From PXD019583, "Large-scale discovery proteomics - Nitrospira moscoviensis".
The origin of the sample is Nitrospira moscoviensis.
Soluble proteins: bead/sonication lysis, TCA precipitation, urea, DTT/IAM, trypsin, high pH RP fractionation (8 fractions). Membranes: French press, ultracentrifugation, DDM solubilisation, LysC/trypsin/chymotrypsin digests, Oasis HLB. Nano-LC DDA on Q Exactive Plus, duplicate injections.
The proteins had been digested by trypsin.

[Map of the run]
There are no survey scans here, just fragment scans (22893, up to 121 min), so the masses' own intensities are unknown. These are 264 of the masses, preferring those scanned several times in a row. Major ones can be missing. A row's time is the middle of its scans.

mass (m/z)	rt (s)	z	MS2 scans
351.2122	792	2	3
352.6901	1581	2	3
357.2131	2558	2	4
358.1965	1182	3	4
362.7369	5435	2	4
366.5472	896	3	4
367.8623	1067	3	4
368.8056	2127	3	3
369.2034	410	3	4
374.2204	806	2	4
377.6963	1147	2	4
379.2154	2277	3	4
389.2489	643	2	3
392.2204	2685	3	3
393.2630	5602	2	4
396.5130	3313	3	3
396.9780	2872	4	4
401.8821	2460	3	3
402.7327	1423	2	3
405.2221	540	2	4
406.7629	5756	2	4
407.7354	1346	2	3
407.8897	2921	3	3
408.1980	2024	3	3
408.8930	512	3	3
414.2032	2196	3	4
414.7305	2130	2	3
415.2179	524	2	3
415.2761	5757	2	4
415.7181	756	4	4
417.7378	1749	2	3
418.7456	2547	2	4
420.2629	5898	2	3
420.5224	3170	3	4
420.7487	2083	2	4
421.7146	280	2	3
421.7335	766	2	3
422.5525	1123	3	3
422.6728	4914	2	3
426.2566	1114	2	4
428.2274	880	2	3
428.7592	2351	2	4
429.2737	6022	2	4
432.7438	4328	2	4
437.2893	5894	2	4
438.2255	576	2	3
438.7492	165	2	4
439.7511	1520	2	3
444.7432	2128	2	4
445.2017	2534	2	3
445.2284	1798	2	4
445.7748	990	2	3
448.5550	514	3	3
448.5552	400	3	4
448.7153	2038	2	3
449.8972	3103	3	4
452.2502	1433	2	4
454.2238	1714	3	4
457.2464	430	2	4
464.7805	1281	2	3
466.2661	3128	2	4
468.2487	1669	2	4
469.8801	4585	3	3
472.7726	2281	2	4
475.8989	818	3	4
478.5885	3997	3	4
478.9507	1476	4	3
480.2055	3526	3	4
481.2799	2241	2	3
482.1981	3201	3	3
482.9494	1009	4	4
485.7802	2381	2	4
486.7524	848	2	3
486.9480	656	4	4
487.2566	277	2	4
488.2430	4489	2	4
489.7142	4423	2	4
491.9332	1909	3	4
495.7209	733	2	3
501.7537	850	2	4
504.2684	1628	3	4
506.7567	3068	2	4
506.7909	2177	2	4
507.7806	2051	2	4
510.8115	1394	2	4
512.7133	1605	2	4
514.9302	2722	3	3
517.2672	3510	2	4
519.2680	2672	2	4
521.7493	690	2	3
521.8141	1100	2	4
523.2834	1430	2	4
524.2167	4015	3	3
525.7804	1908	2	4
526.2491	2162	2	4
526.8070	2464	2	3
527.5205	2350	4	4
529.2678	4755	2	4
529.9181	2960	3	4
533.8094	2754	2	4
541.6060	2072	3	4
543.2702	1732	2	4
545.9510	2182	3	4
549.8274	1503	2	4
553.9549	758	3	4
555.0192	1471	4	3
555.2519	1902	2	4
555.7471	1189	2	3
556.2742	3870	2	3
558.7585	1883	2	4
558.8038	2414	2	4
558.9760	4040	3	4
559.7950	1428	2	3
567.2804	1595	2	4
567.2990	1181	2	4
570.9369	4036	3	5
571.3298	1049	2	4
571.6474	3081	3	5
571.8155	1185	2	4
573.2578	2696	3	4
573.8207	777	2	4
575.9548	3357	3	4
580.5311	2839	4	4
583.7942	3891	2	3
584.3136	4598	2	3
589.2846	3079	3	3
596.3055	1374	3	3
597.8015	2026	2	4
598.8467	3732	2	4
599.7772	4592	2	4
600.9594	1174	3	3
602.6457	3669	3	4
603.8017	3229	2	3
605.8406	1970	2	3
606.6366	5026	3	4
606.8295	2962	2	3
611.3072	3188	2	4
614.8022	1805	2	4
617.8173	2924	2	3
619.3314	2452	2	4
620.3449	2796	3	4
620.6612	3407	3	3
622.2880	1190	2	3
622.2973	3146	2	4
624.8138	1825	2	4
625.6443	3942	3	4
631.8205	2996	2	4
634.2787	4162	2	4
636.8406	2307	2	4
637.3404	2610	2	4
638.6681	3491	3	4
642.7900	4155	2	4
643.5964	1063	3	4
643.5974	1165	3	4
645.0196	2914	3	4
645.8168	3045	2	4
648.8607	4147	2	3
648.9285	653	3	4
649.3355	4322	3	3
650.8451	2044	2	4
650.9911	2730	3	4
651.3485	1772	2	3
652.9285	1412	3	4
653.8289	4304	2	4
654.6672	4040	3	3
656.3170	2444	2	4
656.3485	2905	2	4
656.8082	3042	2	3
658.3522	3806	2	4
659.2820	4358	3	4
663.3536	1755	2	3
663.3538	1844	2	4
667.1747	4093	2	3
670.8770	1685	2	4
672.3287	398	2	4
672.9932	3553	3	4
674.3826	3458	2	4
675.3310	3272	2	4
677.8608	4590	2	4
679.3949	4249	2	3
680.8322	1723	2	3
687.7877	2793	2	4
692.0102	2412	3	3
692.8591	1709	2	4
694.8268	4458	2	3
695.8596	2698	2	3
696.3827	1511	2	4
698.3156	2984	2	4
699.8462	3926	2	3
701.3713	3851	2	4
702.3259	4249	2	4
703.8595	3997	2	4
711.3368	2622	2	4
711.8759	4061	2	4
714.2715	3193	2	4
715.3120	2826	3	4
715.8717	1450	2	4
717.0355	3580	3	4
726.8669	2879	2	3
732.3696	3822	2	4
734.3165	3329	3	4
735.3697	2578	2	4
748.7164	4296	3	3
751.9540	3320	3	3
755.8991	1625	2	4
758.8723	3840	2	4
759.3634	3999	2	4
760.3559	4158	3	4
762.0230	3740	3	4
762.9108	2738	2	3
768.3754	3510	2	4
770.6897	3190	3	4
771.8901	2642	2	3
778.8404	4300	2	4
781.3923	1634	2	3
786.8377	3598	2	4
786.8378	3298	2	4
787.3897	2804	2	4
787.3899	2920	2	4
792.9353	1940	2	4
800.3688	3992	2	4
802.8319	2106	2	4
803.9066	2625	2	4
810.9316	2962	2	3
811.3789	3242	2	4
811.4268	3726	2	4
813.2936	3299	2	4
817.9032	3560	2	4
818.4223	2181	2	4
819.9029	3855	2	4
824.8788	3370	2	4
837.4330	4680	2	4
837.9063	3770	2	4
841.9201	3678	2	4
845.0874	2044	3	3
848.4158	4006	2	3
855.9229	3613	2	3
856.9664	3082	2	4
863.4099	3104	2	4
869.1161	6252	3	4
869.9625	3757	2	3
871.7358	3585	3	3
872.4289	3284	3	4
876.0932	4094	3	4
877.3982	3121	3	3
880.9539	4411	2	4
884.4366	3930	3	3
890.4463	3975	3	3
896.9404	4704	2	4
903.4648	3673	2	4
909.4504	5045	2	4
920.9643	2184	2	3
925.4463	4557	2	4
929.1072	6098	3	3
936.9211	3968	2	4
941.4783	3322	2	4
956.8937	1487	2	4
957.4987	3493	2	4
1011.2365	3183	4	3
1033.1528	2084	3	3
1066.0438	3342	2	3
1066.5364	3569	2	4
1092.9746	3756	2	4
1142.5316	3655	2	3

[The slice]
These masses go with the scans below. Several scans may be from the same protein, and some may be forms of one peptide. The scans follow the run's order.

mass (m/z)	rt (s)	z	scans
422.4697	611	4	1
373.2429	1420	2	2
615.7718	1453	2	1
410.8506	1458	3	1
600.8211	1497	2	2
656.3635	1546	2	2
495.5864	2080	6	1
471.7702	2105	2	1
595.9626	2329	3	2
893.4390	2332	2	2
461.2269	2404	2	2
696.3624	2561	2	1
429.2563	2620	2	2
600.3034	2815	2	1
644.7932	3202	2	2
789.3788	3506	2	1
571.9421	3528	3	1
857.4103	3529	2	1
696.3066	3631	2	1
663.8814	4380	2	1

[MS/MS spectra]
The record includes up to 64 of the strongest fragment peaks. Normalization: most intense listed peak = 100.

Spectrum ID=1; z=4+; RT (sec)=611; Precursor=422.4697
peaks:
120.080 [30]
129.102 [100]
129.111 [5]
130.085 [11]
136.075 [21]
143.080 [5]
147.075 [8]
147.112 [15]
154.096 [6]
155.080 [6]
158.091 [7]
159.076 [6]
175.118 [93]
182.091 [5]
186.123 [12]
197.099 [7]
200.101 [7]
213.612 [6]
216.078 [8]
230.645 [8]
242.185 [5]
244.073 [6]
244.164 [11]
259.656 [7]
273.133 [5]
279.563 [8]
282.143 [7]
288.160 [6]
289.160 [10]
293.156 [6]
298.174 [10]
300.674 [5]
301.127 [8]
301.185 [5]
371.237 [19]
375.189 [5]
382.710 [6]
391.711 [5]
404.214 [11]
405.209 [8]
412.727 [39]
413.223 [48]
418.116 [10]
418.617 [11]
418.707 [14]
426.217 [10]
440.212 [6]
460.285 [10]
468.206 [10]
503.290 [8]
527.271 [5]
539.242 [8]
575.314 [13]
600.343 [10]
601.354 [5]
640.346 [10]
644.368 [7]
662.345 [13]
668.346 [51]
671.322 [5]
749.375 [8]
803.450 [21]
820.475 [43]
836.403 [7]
Fragment assignments:
147.11  y_1
460.29  y_4
230.65  y_4(2+)
575.31  y_5
288.16  y_5(2+)
662.35  y_6
749.38  y_7
375.19  y_7(2+)
836.40  y_8
418.71  y_8(2+)
242.19  b_2
129.10  y_1-H2O
130.09  y_1-NH3
Assignment: LKPPSGEAASSSN[Deamidated]GQKK (highly likely)
From: Putative regulatory protein FmdB zinc ribbon domain-containing protein (NITMOv2_2050, A0A0K2GD03)

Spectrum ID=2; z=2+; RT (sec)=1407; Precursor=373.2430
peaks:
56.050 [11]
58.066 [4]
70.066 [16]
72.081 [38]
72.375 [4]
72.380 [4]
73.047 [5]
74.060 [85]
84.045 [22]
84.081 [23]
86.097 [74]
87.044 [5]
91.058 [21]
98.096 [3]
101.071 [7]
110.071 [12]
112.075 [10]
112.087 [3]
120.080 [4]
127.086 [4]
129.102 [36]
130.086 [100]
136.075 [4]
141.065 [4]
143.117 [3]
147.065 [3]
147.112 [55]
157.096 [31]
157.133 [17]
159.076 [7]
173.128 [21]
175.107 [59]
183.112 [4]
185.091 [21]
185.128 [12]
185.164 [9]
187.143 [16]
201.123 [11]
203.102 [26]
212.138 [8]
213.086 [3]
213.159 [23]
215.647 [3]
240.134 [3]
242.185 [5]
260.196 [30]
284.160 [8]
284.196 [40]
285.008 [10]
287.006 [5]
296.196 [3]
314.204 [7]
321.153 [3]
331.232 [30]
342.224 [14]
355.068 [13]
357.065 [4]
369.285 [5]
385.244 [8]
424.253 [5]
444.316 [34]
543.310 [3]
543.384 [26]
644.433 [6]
Fragment assignments:
147.11  y_1
260.20  y_2
543.38  y_5
644.43  y_6
203.10  b_2
129.10  y_1-H2O
130.09  y_1-NH3
242.19  y_2-H2O
314.20  y_6-NH3(2+)
185.09  b_2-H2O
74.06  a_1
175.11  a_2
141.07  internal TG-H2O
159.08  internal TG
284.20  internal GII
385.24  internal TGII
84.08  immonium K-NH3
86.10  immonium L/I
Assignment: TTGIILK (highly likely)
From: DNA repair protein RecO (recO, A0A0K2GFT7)

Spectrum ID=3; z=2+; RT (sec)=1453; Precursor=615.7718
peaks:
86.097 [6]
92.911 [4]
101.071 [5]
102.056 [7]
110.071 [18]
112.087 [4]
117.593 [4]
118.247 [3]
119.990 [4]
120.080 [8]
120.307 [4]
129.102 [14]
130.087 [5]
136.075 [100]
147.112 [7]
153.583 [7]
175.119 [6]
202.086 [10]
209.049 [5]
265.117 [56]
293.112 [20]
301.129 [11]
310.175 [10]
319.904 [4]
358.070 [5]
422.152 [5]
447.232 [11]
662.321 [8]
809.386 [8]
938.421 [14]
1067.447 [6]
Fragment assignments:
147.11  y_1
310.18  y_2
447.23  y_3
662.32  y_5
809.39  y_6
938.42  y_7
293.11  b_2
422.15  b_3
129.10  y_1-H2O
130.09  y_1-NH3
265.12  a_2
301.13  internal HY
101.07  immonium Q
102.06  immonium E
110.07  immonium H
120.08  immonium F
136.08  immonium Y
Assignment: YEEFSQHYK (almost certain)
From: Aminopeptidase (NITMOv2_0271, A0A0K2G701)

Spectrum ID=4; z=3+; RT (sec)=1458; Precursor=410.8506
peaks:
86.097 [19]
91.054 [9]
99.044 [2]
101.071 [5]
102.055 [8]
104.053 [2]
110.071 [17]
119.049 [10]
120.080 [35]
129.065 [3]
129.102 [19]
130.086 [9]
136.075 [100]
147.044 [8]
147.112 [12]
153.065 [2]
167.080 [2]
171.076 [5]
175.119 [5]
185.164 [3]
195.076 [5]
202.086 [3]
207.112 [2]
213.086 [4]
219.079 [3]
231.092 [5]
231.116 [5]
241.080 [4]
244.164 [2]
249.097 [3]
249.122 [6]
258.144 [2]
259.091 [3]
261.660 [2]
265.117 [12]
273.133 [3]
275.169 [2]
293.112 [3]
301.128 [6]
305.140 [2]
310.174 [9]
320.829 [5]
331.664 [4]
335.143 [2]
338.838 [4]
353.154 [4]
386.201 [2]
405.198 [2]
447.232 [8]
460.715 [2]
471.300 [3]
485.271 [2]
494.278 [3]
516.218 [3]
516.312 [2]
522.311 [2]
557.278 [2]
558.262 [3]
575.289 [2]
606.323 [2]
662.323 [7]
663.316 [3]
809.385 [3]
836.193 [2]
The same neutral mass as scan 3, in a different charge state and at about the same time. The peaks in common include scan 3's b_2, y_1, y_2, y_3, y_5 and y_6.
Fragment assignments:
147.11  y_1
310.17  y_2
447.23  y_3
575.29  y_4
662.32  y_5
331.66  y_5(2+)
809.39  y_6
405.20  y_6(2+)
293.11  b_2
129.10  y_1-H2O
130.09  y_1-NH3
557.28  y_4-H2O
558.26  y_4-NH3
460.72  y_7-H2O(2+)
265.12  a_2
241.08  internal EE-H2O
259.09  internal EE
273.13  internal HY-CO
301.13  internal HY
335.14  internal SQH-H2O
353.15  internal SQH
516.22  internal SQHY
101.07  immonium Q
102.06  immonium E
110.07  immonium H
120.08  immonium F
136.08  immonium Y
Assignment: YEEFSQHYK (almost certain)
From: Aminopeptidase (NITMOv2_0271, A0A0K2G701)

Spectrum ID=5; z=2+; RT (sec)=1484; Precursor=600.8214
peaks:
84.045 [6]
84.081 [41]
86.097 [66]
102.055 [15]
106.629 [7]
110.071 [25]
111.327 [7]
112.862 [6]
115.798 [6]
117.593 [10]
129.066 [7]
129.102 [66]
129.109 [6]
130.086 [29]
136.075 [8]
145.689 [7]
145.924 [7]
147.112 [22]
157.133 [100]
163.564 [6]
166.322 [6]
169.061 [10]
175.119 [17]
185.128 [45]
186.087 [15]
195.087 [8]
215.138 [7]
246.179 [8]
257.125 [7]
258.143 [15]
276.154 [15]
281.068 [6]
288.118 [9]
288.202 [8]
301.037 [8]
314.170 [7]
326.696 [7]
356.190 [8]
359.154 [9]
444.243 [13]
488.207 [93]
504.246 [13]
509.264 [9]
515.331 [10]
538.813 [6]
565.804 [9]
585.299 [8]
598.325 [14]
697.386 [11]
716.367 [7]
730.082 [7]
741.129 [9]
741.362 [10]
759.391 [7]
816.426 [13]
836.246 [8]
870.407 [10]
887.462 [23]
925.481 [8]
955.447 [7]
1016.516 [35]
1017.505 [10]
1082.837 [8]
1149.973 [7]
Fragment assignments:
147.11  y_1
276.15  y_2
504.25  y_4
816.43  y_7
887.46  y_8
444.24  y_8(2+)
1016.52  y_9
185.13  b_2
314.17  b_3
598.33  b_6
697.39  b_7
925.48  b_9
129.10  y_1-H2O
130.09  y_1-NH3
258.14  y_2-H2O
585.30  y_5-H2O
157.13  a_2
129.07  internal AG
84.05  immonium E-H2O
84.08  immonium K-NH3
86.10  immonium L/I
102.06  immonium E
Assignment: ALEAGRVPMEK (almost certain)
From: Uncharacterized protein (NITMOv2_4282, A0A0K2GIG8)

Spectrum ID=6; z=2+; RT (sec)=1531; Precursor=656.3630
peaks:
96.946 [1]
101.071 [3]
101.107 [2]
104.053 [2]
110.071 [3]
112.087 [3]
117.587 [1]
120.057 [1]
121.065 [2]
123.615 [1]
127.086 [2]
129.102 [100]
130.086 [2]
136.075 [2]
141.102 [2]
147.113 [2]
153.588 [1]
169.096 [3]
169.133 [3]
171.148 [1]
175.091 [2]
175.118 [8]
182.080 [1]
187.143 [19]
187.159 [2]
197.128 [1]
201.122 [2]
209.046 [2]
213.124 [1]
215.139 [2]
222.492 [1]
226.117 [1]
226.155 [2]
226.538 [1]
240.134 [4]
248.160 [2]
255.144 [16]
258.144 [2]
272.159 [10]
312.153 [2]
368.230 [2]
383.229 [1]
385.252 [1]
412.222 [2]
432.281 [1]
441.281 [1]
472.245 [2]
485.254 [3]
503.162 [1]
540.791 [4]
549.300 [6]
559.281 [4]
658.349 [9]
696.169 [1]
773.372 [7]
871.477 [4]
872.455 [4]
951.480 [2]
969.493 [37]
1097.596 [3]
Fragment assignments:
175.12  y_1
472.25  y_4
559.28  y_5
658.35  y_6
773.37  y_7
872.46  y_8
969.49  y_9
485.25  y_9(2+)
1097.60  y_10
549.30  y_10(2+)
215.14  b_2
951.48  y_9-H2O
540.79  y_10-NH3(2+)
197.13  b_2-H2O
368.23  b_7-H2O(2+)
187.14  a_2
312.15  internal PVD
101.11  immonium K
112.09  immonium R-NH3
Assignment: TIKPVDVSPAER (almost certain)
From: Uncharacterized protein (NITMOv2_4282, A0A0K2GIG8)

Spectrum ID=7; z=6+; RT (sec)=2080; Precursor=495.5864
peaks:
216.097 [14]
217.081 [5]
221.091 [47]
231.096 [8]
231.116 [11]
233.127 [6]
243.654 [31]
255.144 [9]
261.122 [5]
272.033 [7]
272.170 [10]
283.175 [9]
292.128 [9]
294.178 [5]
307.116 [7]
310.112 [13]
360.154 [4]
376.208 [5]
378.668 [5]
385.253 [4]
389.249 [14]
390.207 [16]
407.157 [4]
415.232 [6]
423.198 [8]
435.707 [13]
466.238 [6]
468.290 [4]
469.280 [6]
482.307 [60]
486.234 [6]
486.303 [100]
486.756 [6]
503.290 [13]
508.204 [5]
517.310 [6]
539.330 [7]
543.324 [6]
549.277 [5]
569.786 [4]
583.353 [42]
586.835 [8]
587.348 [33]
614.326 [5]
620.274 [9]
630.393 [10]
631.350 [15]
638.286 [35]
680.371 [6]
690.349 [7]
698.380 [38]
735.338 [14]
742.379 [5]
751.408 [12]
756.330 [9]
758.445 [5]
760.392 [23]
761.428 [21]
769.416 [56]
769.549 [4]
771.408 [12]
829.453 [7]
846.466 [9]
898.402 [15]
Fragment assignments: -
Assignment: unassigned
Several fragments fit a peptide of similar m/z: GYADTPLPR, 2+, precursor 495.25. Ions: b_2 221.09, y_2 272.17, b_3 292.13, y_3 385.25, b_4 407.16, y_4 482.31, b_5 508.20, y_5 583.35, y_6 698.38, y_7 769.42

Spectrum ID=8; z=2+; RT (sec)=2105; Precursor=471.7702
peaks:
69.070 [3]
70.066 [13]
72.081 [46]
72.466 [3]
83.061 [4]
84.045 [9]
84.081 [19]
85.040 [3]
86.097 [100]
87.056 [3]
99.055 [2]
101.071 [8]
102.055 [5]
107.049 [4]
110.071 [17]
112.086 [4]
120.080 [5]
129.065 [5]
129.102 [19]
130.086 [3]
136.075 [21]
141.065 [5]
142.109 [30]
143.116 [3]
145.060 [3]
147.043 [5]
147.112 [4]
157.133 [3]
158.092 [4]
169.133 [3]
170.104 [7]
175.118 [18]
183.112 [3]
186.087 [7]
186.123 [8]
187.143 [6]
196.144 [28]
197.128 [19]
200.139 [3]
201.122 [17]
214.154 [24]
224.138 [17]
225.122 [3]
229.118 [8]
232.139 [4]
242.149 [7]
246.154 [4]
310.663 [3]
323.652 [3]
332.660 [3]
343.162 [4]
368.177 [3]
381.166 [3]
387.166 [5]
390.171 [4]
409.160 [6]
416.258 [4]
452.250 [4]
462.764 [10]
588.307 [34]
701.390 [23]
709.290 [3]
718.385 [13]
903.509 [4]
Fragment assignments:
175.12  y_1
246.15  y_2
416.26  y_4
588.31  y_6
701.39  y_7
242.15  b_2
158.09  y_1-NH3
224.14  b_2-H2O
225.12  b_2-NH3
452.25  b_4-H2O
101.07  a_1
214.15  a_2
462.76  precursor-H2O(2+)
84.05  immonium Q-NH3
86.10  immonium L/I
112.09  immonium R-NH3
Assignment: QLIDGGLAR (almost certain)
From: Aminopeptidase (NITMOv2_0271, A0A0K2G701)

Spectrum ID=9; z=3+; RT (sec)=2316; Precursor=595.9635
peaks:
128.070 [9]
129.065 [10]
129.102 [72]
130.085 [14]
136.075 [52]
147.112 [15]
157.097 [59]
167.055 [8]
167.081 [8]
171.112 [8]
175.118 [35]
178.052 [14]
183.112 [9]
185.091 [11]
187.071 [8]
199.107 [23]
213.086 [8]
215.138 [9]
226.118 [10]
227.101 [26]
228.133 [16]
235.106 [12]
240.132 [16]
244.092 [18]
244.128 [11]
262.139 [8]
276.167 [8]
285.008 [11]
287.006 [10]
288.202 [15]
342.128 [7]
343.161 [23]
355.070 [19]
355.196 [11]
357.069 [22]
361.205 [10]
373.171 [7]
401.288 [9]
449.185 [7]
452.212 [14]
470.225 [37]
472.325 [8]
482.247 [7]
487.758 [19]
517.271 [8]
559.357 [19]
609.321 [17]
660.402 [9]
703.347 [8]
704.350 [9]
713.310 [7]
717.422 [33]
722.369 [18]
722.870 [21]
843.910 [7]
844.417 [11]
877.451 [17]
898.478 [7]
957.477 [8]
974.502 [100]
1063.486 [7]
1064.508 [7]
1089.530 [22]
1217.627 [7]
Fragment assignments:
175.12  y_1
288.20  y_2
401.29  y_3
472.33  y_4
559.36  y_5
660.40  y_6
717.42  y_7
877.45  y_8
974.50  y_9
487.76  y_9(2+)
1089.53  y_10
1217.63  y_11
609.32  y_11(2+)
722.37  y_13(2+)
843.91  y_16(2+)
157.10  b_2
228.13  b_3
343.16  b_4
957.48  y_9-NH3
129.10  a_2
129.07  internal GA
185.09  internal DP-CO
187.07  internal AD
199.11  internal PE-CO
213.09  internal DP
227.10  internal PE
244.09  internal GAD
244.13  internal KD
342.13  internal DPE
355.20  internal PEK
373.17  internal EKD
470.23  internal DPEK
722.87  y_13(2+) iso1
844.42  y_16(2+) iso1
Assignment: VGADPEKDPC[Carbamidomethyl]GTSAILR (almost certain)
From: Uncharacterized protein (NITMOv2_4282, A0A0K2GIG8)

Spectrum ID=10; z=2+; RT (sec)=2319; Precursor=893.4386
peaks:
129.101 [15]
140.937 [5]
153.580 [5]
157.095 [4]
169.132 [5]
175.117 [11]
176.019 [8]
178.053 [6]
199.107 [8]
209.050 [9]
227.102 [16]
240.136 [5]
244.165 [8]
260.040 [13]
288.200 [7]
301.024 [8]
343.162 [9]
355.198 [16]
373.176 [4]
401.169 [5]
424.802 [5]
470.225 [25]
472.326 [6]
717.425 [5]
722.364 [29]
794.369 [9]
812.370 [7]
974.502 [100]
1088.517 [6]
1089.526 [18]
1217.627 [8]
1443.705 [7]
The same neutral mass as scan 9, in a different charge state and at about the same time. Shared peaks include scan 9's y_1, y_2, y_4, y_7, y_9, y_10, y_11 and y_13(2+).
Fragment assignments:
175.12  y_1
288.20  y_2
472.33  y_4
717.43  y_7
974.50  y_9
1089.53  y_10
1217.63  y_11
1443.71  y_13
722.36  y_13(2+)
157.10  b_2
343.16  b_4
812.37  b_8
794.37  b_8-H2O
129.10  a_2
199.11  internal PE-CO
227.10  internal PE
355.20  internal PEK
Assignment: VGADPEKDPC[Carbamidomethyl]GTSAILR (almost certain)
From: Uncharacterized protein (NITMOv2_4282, A0A0K2GIG8)

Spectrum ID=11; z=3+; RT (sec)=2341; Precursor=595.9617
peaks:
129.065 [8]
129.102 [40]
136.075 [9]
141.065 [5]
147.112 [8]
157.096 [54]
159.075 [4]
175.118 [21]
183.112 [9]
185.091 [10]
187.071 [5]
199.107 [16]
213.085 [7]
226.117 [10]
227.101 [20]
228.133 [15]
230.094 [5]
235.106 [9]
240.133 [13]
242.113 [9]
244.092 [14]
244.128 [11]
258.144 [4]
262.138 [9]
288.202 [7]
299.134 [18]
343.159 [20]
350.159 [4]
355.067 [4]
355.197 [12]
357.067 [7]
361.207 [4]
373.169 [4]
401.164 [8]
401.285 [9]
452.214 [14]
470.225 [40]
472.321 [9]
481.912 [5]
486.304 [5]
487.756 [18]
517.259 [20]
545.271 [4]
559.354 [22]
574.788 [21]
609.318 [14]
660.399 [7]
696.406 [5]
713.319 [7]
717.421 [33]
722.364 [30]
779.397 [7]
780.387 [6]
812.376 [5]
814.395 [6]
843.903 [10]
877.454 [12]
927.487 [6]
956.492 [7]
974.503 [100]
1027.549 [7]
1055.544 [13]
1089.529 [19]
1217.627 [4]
Same neutral mass as scan 10, at another charge and at about the same time. The peaks in common include scan 10's y_1, y_2, y_4, y_7, y_9, y_10, y_11 and y_13(2+).
Fragment assignments:
175.12  y_1
288.20  y_2
401.29  y_3
472.32  y_4
559.35  y_5
660.40  y_6
717.42  y_7
877.45  y_8
974.50  y_9
487.76  y_9(2+)
1089.53  y_10
545.27  y_10(2+)
1217.63  y_11
609.32  y_11(2+)
722.36  y_13(2+)
843.90  y_16(2+)
157.10  b_2
228.13  b_3
343.16  b_4
812.38  b_8
956.49  y_9-H2O
129.10  a_2
129.07  internal GA
141.07  internal GT-H2O
159.08  internal GT
185.09  internal DP-CO
187.07  internal AD
199.11  internal PE-CO
213.09  internal DP
227.10  internal PE
240.13  internal EK-H2O
244.09  internal GAD
244.13  internal KD
258.14  internal EK
355.20  internal PEK
373.17  internal EKD
470.23  internal DPEK
Assignment: VGADPEKDPC[Carbamidomethyl]GTSAILR (almost certain)
From: Uncharacterized protein (NITMOv2_4282, A0A0K2GIG8)

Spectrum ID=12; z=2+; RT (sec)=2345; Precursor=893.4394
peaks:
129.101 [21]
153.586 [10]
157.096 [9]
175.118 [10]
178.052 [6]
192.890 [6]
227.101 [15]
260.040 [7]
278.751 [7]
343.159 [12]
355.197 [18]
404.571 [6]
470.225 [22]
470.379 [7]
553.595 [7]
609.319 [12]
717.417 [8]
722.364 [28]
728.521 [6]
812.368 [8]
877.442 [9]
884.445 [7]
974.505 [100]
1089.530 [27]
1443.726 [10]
Same neutral mass as scan 11, at another charge and at about the same time. Shared peaks include scan 11's b_8, y_1, y_7, y_8, y_9, y_10, y_11(2+) and y_13(2+).
Fragment assignments:
175.12  y_1
717.42  y_7
877.44  y_8
974.51  y_9
1089.53  y_10
609.32  y_11(2+)
1443.73  y_13
722.36  y_13(2+)
157.10  b_2
343.16  b_4
812.37  b_8
129.10  a_2
884.45  precursor-H2O(2+)
227.10  internal PE
355.20  internal PEK
470.23  internal DPEK
Assignment: VGADPEKDPC[Carbamidomethyl]GTSAILR (almost certain)
From: Uncharacterized protein (NITMOv2_4282, A0A0K2GIG8)

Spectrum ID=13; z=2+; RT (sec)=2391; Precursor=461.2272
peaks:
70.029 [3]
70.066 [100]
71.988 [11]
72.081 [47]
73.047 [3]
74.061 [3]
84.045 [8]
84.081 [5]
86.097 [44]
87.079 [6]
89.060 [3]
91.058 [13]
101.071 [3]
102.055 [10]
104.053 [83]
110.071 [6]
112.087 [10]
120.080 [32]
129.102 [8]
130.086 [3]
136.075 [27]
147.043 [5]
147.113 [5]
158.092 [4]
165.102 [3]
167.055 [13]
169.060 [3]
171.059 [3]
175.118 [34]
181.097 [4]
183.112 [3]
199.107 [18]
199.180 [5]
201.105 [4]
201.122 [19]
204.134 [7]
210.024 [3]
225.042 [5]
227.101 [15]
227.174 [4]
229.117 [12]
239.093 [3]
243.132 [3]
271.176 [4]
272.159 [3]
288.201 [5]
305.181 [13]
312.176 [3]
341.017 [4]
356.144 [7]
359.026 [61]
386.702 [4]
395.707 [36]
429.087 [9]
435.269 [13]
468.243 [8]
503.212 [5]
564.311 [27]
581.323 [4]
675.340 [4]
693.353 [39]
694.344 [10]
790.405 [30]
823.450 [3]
Fragment assignments:
175.12  y_1
288.20  y_2
435.27  y_3
564.31  y_4
693.35  y_5
790.41  y_6
395.71  y_6(2+)
158.09  y_1-NH3
271.18  y_2-NH3
675.34  y_5-H2O
386.70  y_6-H2O(2+)
201.11  a_2
199.11  internal PE-CO
227.10  internal PE
356.14  internal PEE
503.21  internal PEEF
70.07  immonium P
84.05  immonium E-H2O
86.10  immonium L/I
102.06  immonium E
104.05  immonium M
112.09  immonium R-NH3
120.08  immonium F
Assignment: MPEEFIR (almost certain)
From: Uncharacterized protein (NITMOv2_4282, A0A0K2GIG8)
Probably co-isolated: VELLYTGK, 2+, precursor 461.76. Ions: y_1 147.11, y_2 204.13, b_2 229.12, y_3 305.18, y_4 468.24, y_5 581.32, y_7 823.45

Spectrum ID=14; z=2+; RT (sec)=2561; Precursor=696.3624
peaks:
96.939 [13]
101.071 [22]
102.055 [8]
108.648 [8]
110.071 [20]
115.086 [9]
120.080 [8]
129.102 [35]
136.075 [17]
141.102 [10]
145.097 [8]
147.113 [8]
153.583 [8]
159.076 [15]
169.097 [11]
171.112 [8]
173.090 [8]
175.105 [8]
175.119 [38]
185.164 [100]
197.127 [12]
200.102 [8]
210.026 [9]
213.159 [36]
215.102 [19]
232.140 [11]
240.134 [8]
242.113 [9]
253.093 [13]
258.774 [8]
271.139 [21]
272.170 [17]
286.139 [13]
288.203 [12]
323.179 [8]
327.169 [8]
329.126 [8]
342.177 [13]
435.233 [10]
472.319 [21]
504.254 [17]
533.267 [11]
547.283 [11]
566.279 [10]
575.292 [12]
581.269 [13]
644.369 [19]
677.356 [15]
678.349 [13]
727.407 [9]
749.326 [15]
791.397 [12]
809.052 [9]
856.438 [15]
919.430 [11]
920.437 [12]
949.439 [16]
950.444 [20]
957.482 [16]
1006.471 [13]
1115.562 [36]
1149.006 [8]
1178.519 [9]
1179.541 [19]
Fragment assignments:
175.12  y_1
288.20  y_2
472.32  y_4
644.37  y_6
791.40  y_7
920.44  y_8
1179.54  y_11
213.16  b_2
727.41  y_7-CH4SO
1115.56  y_11-CH4SO
581.27  y_11-H2O(2+)
185.16  a_2
102.06  immonium E
Assignment: IVGTTEM[Oxidation]GDAILR (almost certain)
From: 3-isopropylmalate dehydrogenase (leuB, A0A0K2G8M7)

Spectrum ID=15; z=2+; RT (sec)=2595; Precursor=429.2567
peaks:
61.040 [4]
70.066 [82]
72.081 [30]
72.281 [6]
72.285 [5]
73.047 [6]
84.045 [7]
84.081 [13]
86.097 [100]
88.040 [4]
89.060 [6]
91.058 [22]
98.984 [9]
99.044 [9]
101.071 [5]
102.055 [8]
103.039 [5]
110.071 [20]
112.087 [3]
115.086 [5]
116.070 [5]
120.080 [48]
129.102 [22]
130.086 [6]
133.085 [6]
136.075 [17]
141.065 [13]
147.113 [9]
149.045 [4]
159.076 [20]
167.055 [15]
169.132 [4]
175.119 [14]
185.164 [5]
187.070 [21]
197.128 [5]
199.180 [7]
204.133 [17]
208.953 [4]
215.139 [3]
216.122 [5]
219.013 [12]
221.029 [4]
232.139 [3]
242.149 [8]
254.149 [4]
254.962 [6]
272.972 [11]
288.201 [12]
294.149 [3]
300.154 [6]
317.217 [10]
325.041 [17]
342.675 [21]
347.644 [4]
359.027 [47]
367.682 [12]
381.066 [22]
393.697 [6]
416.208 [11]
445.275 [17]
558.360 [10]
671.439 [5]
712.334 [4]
Fragment assignments:
147.11  y_1
204.13  y_2
317.22  y_3
445.28  y_5
558.36  y_6
671.44  y_7
187.07  b_2
300.15  b_3
129.10  y_1-H2O
130.09  y_1-NH3
159.08  a_2
242.15  internal LGA
84.05  immonium E-H2O
84.08  immonium K-NH3
86.10  immonium L/I
102.06  immonium E
Assignment: GELLGALGK (almost certain)
From: Aminopeptidase (NITMOv2_0271, A0A0K2G701)

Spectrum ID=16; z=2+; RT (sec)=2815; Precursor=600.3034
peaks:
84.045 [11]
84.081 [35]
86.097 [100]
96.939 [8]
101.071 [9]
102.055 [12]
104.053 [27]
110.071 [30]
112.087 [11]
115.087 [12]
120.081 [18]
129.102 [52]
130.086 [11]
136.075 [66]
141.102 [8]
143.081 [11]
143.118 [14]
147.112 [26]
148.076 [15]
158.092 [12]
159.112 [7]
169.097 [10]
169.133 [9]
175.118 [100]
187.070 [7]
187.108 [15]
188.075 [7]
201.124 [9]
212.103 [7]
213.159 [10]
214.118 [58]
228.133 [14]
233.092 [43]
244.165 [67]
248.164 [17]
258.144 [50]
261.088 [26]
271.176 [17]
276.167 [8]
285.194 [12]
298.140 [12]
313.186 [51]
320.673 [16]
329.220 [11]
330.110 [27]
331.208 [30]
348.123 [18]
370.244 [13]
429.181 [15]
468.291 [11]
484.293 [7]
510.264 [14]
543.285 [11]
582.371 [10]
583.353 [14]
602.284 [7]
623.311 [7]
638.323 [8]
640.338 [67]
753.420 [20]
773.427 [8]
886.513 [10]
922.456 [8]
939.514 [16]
Fragment assignments:
175.12  y_1
331.21  y_3
543.29  y_5
640.34  y_6
320.67  y_6(2+)
753.42  y_7
939.51  y_9
261.09  b_2
348.12  b_3
158.09  y_1-NH3
623.31  y_6-NH3
330.11  b_3-H2O
429.18  b_4-H2O
233.09  a_2
84.05  immonium E-H2O
86.10  immonium L/I
102.06  immonium E
104.05  immonium M
112.09  immonium R-NH3
Assignment: MESVIPPDVGR (almost certain)
From: Uncharacterized protein (NITMOv2_2700, A0A0K2GDT2)

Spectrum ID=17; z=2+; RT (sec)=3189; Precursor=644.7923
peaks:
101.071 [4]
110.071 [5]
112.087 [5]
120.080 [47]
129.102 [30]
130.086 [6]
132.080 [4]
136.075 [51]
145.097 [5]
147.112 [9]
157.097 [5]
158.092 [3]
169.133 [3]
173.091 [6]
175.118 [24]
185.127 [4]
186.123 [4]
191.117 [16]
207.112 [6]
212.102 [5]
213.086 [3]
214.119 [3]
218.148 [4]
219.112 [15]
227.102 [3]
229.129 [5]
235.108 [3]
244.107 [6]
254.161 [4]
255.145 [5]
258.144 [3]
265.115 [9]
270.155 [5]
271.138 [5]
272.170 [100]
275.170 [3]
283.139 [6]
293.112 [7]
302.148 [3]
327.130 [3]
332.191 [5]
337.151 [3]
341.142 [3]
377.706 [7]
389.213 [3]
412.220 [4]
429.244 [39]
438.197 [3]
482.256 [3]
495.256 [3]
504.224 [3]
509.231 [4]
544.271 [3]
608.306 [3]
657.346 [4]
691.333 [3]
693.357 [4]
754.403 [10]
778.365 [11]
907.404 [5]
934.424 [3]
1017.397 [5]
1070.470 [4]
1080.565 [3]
Fragment assignments:
147.11  y_1
218.15  y_2
332.19  y_3
429.24  y_4
544.27  y_5
691.33  y_6
778.37  y_7
907.40  y_8
1070.47  y_9
219.11  b_2
129.10  y_1-H2O
130.09  y_1-NH3
412.22  y_4-NH3
191.12  a_2
283.14  internal PNA
327.13  internal DPN
120.08  immonium F
136.08  immonium Y
Assignment: FAYESFDPNAK (almost certain)
From: Uncharacterized protein (NITMOv2_4282, A0A0K2GIG8)

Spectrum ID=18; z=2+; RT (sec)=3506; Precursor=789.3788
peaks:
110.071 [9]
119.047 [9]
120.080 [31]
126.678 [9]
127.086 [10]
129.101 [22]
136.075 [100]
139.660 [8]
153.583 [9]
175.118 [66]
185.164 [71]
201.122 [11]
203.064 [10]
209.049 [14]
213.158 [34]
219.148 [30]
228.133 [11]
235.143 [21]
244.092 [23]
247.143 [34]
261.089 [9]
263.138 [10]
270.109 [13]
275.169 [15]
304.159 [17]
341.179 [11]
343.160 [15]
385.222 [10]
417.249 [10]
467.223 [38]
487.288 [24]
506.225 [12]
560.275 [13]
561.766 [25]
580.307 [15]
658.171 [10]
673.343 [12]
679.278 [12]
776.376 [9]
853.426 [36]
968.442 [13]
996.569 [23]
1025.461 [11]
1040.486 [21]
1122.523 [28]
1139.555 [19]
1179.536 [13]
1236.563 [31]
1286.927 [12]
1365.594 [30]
Fragment assignments:
175.12  y_1
304.16  y_2
467.22  y_3
580.31  y_4
853.43  y_6
968.44  y_7
1025.46  y_8
1122.52  y_9
561.77  y_9(2+)
1179.54  y_10
1236.56  y_11
1365.59  y_12
213.16  b_2
185.16  a_2
244.09  internal EGG
270.11  internal PGD
343.16  internal VEGG
136.08  immonium Y
Assignment: LVEGGPGDC[Carbamidomethyl]LLYER (almost certain)
From: Putative alpha-glucosidase (aglA, A0A0K2GHC2)

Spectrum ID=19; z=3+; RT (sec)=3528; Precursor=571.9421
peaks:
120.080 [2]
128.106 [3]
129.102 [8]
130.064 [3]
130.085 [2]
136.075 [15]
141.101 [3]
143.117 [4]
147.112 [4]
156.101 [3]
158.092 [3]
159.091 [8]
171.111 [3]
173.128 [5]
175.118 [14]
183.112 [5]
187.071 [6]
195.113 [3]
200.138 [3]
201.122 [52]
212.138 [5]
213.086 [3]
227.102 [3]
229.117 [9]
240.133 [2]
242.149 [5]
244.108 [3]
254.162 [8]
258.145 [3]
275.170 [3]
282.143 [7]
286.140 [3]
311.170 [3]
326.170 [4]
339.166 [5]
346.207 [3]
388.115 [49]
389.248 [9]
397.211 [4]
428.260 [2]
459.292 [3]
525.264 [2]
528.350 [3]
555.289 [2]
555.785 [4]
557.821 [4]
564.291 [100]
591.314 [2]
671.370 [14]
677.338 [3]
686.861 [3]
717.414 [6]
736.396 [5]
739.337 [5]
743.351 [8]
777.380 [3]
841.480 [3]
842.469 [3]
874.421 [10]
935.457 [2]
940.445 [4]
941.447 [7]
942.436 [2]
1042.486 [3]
Fragment assignments:
175.12  y_1
389.25  y_3
591.31  y_5
874.42  y_8
564.29  y_10(2+)
743.35  y_13(2+)
229.12  b_2
286.14  b_3
158.09  y_1-NH3
555.29  y_10-H2O(2+)
555.79  y_10-NH3(2+)
201.12  a_2
258.15  a_3
143.12  internal LG-CO
171.11  internal LG
213.09  internal DP
244.11  internal GW
254.16  internal PR
159.09  immonium W
Assignment: DLGWDPRPGESDLTR (almost certain)
From: Aminopeptidase (NITMOv2_0271, A0A0K2G701)
Probably co-isolated: EGLGLPDLAQK, 2+, precursor 570.81. Ions: y_1 147.11, b_2 187.07, y_2 275.17, y_3 346.21, y_4 459.29, y_6 671.37, y_8 841.48

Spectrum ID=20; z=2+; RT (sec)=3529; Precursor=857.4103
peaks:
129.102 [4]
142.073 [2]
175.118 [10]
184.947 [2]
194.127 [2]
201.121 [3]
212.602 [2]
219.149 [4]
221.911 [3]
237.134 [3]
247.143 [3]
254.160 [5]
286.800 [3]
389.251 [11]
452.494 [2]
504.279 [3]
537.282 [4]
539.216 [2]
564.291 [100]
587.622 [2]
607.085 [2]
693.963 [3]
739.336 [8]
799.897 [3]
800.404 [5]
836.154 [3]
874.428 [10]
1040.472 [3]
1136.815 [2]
The same neutral mass as scan 19, in a different charge state and at about the same time. Recurring here: scan 19's y_1, y_3, y_8 and y_10(2+).
Fragment assignments:
175.12  y_1
389.25  y_3
504.28  y_4
874.43  y_8
564.29  y_10(2+)
799.90  y_14(2+)
201.12  a_2
254.16  internal PR
537.28  internal PRPGE
800.40  y_14(2+) iso1
Assignment: DLGWDPRPGESDLTR (highly likely)
From: Aminopeptidase (NITMOv2_0271, A0A0K2G701)

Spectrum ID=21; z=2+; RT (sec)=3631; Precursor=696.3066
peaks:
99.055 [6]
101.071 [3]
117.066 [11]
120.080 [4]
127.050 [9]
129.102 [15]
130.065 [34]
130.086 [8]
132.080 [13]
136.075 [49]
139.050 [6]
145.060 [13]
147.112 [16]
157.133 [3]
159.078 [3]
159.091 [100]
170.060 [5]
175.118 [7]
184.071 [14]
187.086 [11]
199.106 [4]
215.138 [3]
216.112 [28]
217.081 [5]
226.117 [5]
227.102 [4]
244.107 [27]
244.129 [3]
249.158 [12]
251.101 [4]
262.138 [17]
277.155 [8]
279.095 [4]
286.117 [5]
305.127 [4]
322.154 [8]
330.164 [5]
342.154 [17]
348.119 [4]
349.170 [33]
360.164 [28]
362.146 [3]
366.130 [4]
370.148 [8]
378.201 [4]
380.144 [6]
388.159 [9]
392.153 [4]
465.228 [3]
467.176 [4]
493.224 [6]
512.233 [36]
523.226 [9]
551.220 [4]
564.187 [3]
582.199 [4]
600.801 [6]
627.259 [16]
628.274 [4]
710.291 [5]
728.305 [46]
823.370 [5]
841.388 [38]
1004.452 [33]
Fragment assignments:
147.11  y_1
262.14  y_2
349.17  y_3
512.23  y_4
627.26  y_5
728.31  y_6
841.39  y_7
1004.45  y_8
145.06  b_2
388.16  b_4
551.22  b_5
129.10  y_1-H2O
130.09  y_1-NH3
244.13  y_2-H2O
710.29  y_6-H2O
127.05  b_2-H2O
184.07  b_3-H2O
370.15  b_4-H2O
117.07  a_2
360.16  a_4
523.23  a_5
215.14  internal IT
216.11  internal GW-CO
217.08  internal TD
244.11  internal GW
249.16  internal YI-CO
251.10  internal YS
277.16  internal YI
279.10  internal DY
330.16  internal ITD
348.12  internal DYS-H2O
366.13  internal DYS
378.20  internal YIT
380.14  internal TDY
467.18  internal TDYS
493.22  internal YITD
136.08  immonium Y
159.09  immonium W
Assignment: GSGWYITDYSDK (almost certain)
From: Putative regulatory protein FmdB zinc ribbon domain-containing protein (NITMOv2_2050, A0A0K2GD03)

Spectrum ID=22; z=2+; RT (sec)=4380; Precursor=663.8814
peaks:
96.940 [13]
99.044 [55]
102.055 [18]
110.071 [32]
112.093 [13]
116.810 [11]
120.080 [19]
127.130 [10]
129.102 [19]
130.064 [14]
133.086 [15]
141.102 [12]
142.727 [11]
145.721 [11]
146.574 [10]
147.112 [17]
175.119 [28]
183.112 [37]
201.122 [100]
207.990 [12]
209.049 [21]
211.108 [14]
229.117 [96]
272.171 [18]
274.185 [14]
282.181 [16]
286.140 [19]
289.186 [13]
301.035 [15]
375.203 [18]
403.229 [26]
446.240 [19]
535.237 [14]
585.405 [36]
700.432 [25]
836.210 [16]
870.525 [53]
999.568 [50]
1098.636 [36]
Fragment assignments:
175.12  y_1
274.19  y_2
585.41  y_5
700.43  y_6
870.53  y_8
999.57  y_9
1098.64  y_10
229.12  b_2
211.11  b_2-H2O
102.06  a_1
201.12  a_2
286.14  internal VEG
Assignment: EVVEGIDVLVVR (almost certain)
From: 3-isopropylmalate dehydrogenase (leuB, A0A0K2G8M7)

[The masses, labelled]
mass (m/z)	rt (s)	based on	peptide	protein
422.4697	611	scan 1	LKPPSGEAASSSN[Deamidated]GQKK	Putative regulatory protein FmdB zinc ribbon domain-containing protein (A0A0K2GD03)
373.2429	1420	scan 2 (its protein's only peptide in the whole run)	TTGIILK	recO (rests on one peptide)
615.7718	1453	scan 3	YEEFSQHYK	Aminopeptidase (A0A0K2G701)
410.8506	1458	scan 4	YEEFSQHYK	Aminopeptidase (A0A0K2G701)
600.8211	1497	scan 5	ALEAGRVPMEK	Uncharacterized protein (A0A0K2GIG8)
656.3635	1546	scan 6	TIKPVDVSPAER	Uncharacterized protein (A0A0K2GIG8)
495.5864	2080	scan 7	unassigned	-
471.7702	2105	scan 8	QLIDGGLAR	Aminopeptidase (A0A0K2G701)
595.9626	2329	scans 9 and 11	VGADPEKDPC[Carbamidomethyl]GTSAILR	Uncharacterized protein (A0A0K2GIG8)
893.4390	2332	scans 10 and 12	VGADPEKDPC[Carbamidomethyl]GTSAILR	Uncharacterized protein (A0A0K2GIG8)
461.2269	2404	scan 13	MPEEFIR	Uncharacterized protein (A0A0K2GIG8)
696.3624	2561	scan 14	IVGTTEM[Oxidation]GDAILR	leuB
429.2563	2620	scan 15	GELLGALGK	Aminopeptidase (A0A0K2G701)
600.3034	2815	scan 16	MESVIPPDVGR	Uncharacterized protein (A0A0K2GDT2)
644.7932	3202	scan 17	FAYESFDPNAK	Uncharacterized protein (A0A0K2GIG8)
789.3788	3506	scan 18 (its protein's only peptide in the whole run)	LVEGGPGDC[Carbamidomethyl]LLYER	aglA (rests on one peptide)
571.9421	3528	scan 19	DLGWDPRPGESDLTR	Aminopeptidase (A0A0K2G701)
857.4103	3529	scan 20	DLGWDPRPGESDLTR	Aminopeptidase (A0A0K2G701)
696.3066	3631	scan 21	GSGWYITDYSDK	Putative regulatory protein FmdB zinc ribbon domain-containing protein (A0A0K2GD03)
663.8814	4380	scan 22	EVVEGIDVLVVR	leuB

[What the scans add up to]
- Scans 1 and 21: 2 peptides of Putative regulatory protein FmdB zinc ribbon domain-containing protein (NITMOv2_2050, A0A0K2GD03). These scans cover residues 49-77 of its 125 residues.
- Scans 3, 4, 8, 15, 19 and 20: 4 peptides of Aminopeptidase (NITMOv2_0271, A0A0K2G701). These scans cover residues 594-602, 681-695, 699-707 and 753-761 of its 901 residues.
- Scans 5, 6, 9, 10, 11, 12, 13 and 17: 5 peptides of Uncharacterized protein (NITMOv2_4282, A0A0K2GIG8). These scans cover residues 53-63, 83-99, 125-131, 166-177 and 197-207 of its 230 residues.
- Scans 14 and 22: 2 peptides of 3-isopropylmalate dehydrogenase (leuB, A0A0K2G8M7). These scans cover residues 123-134 and 342-354 of its 357 residues.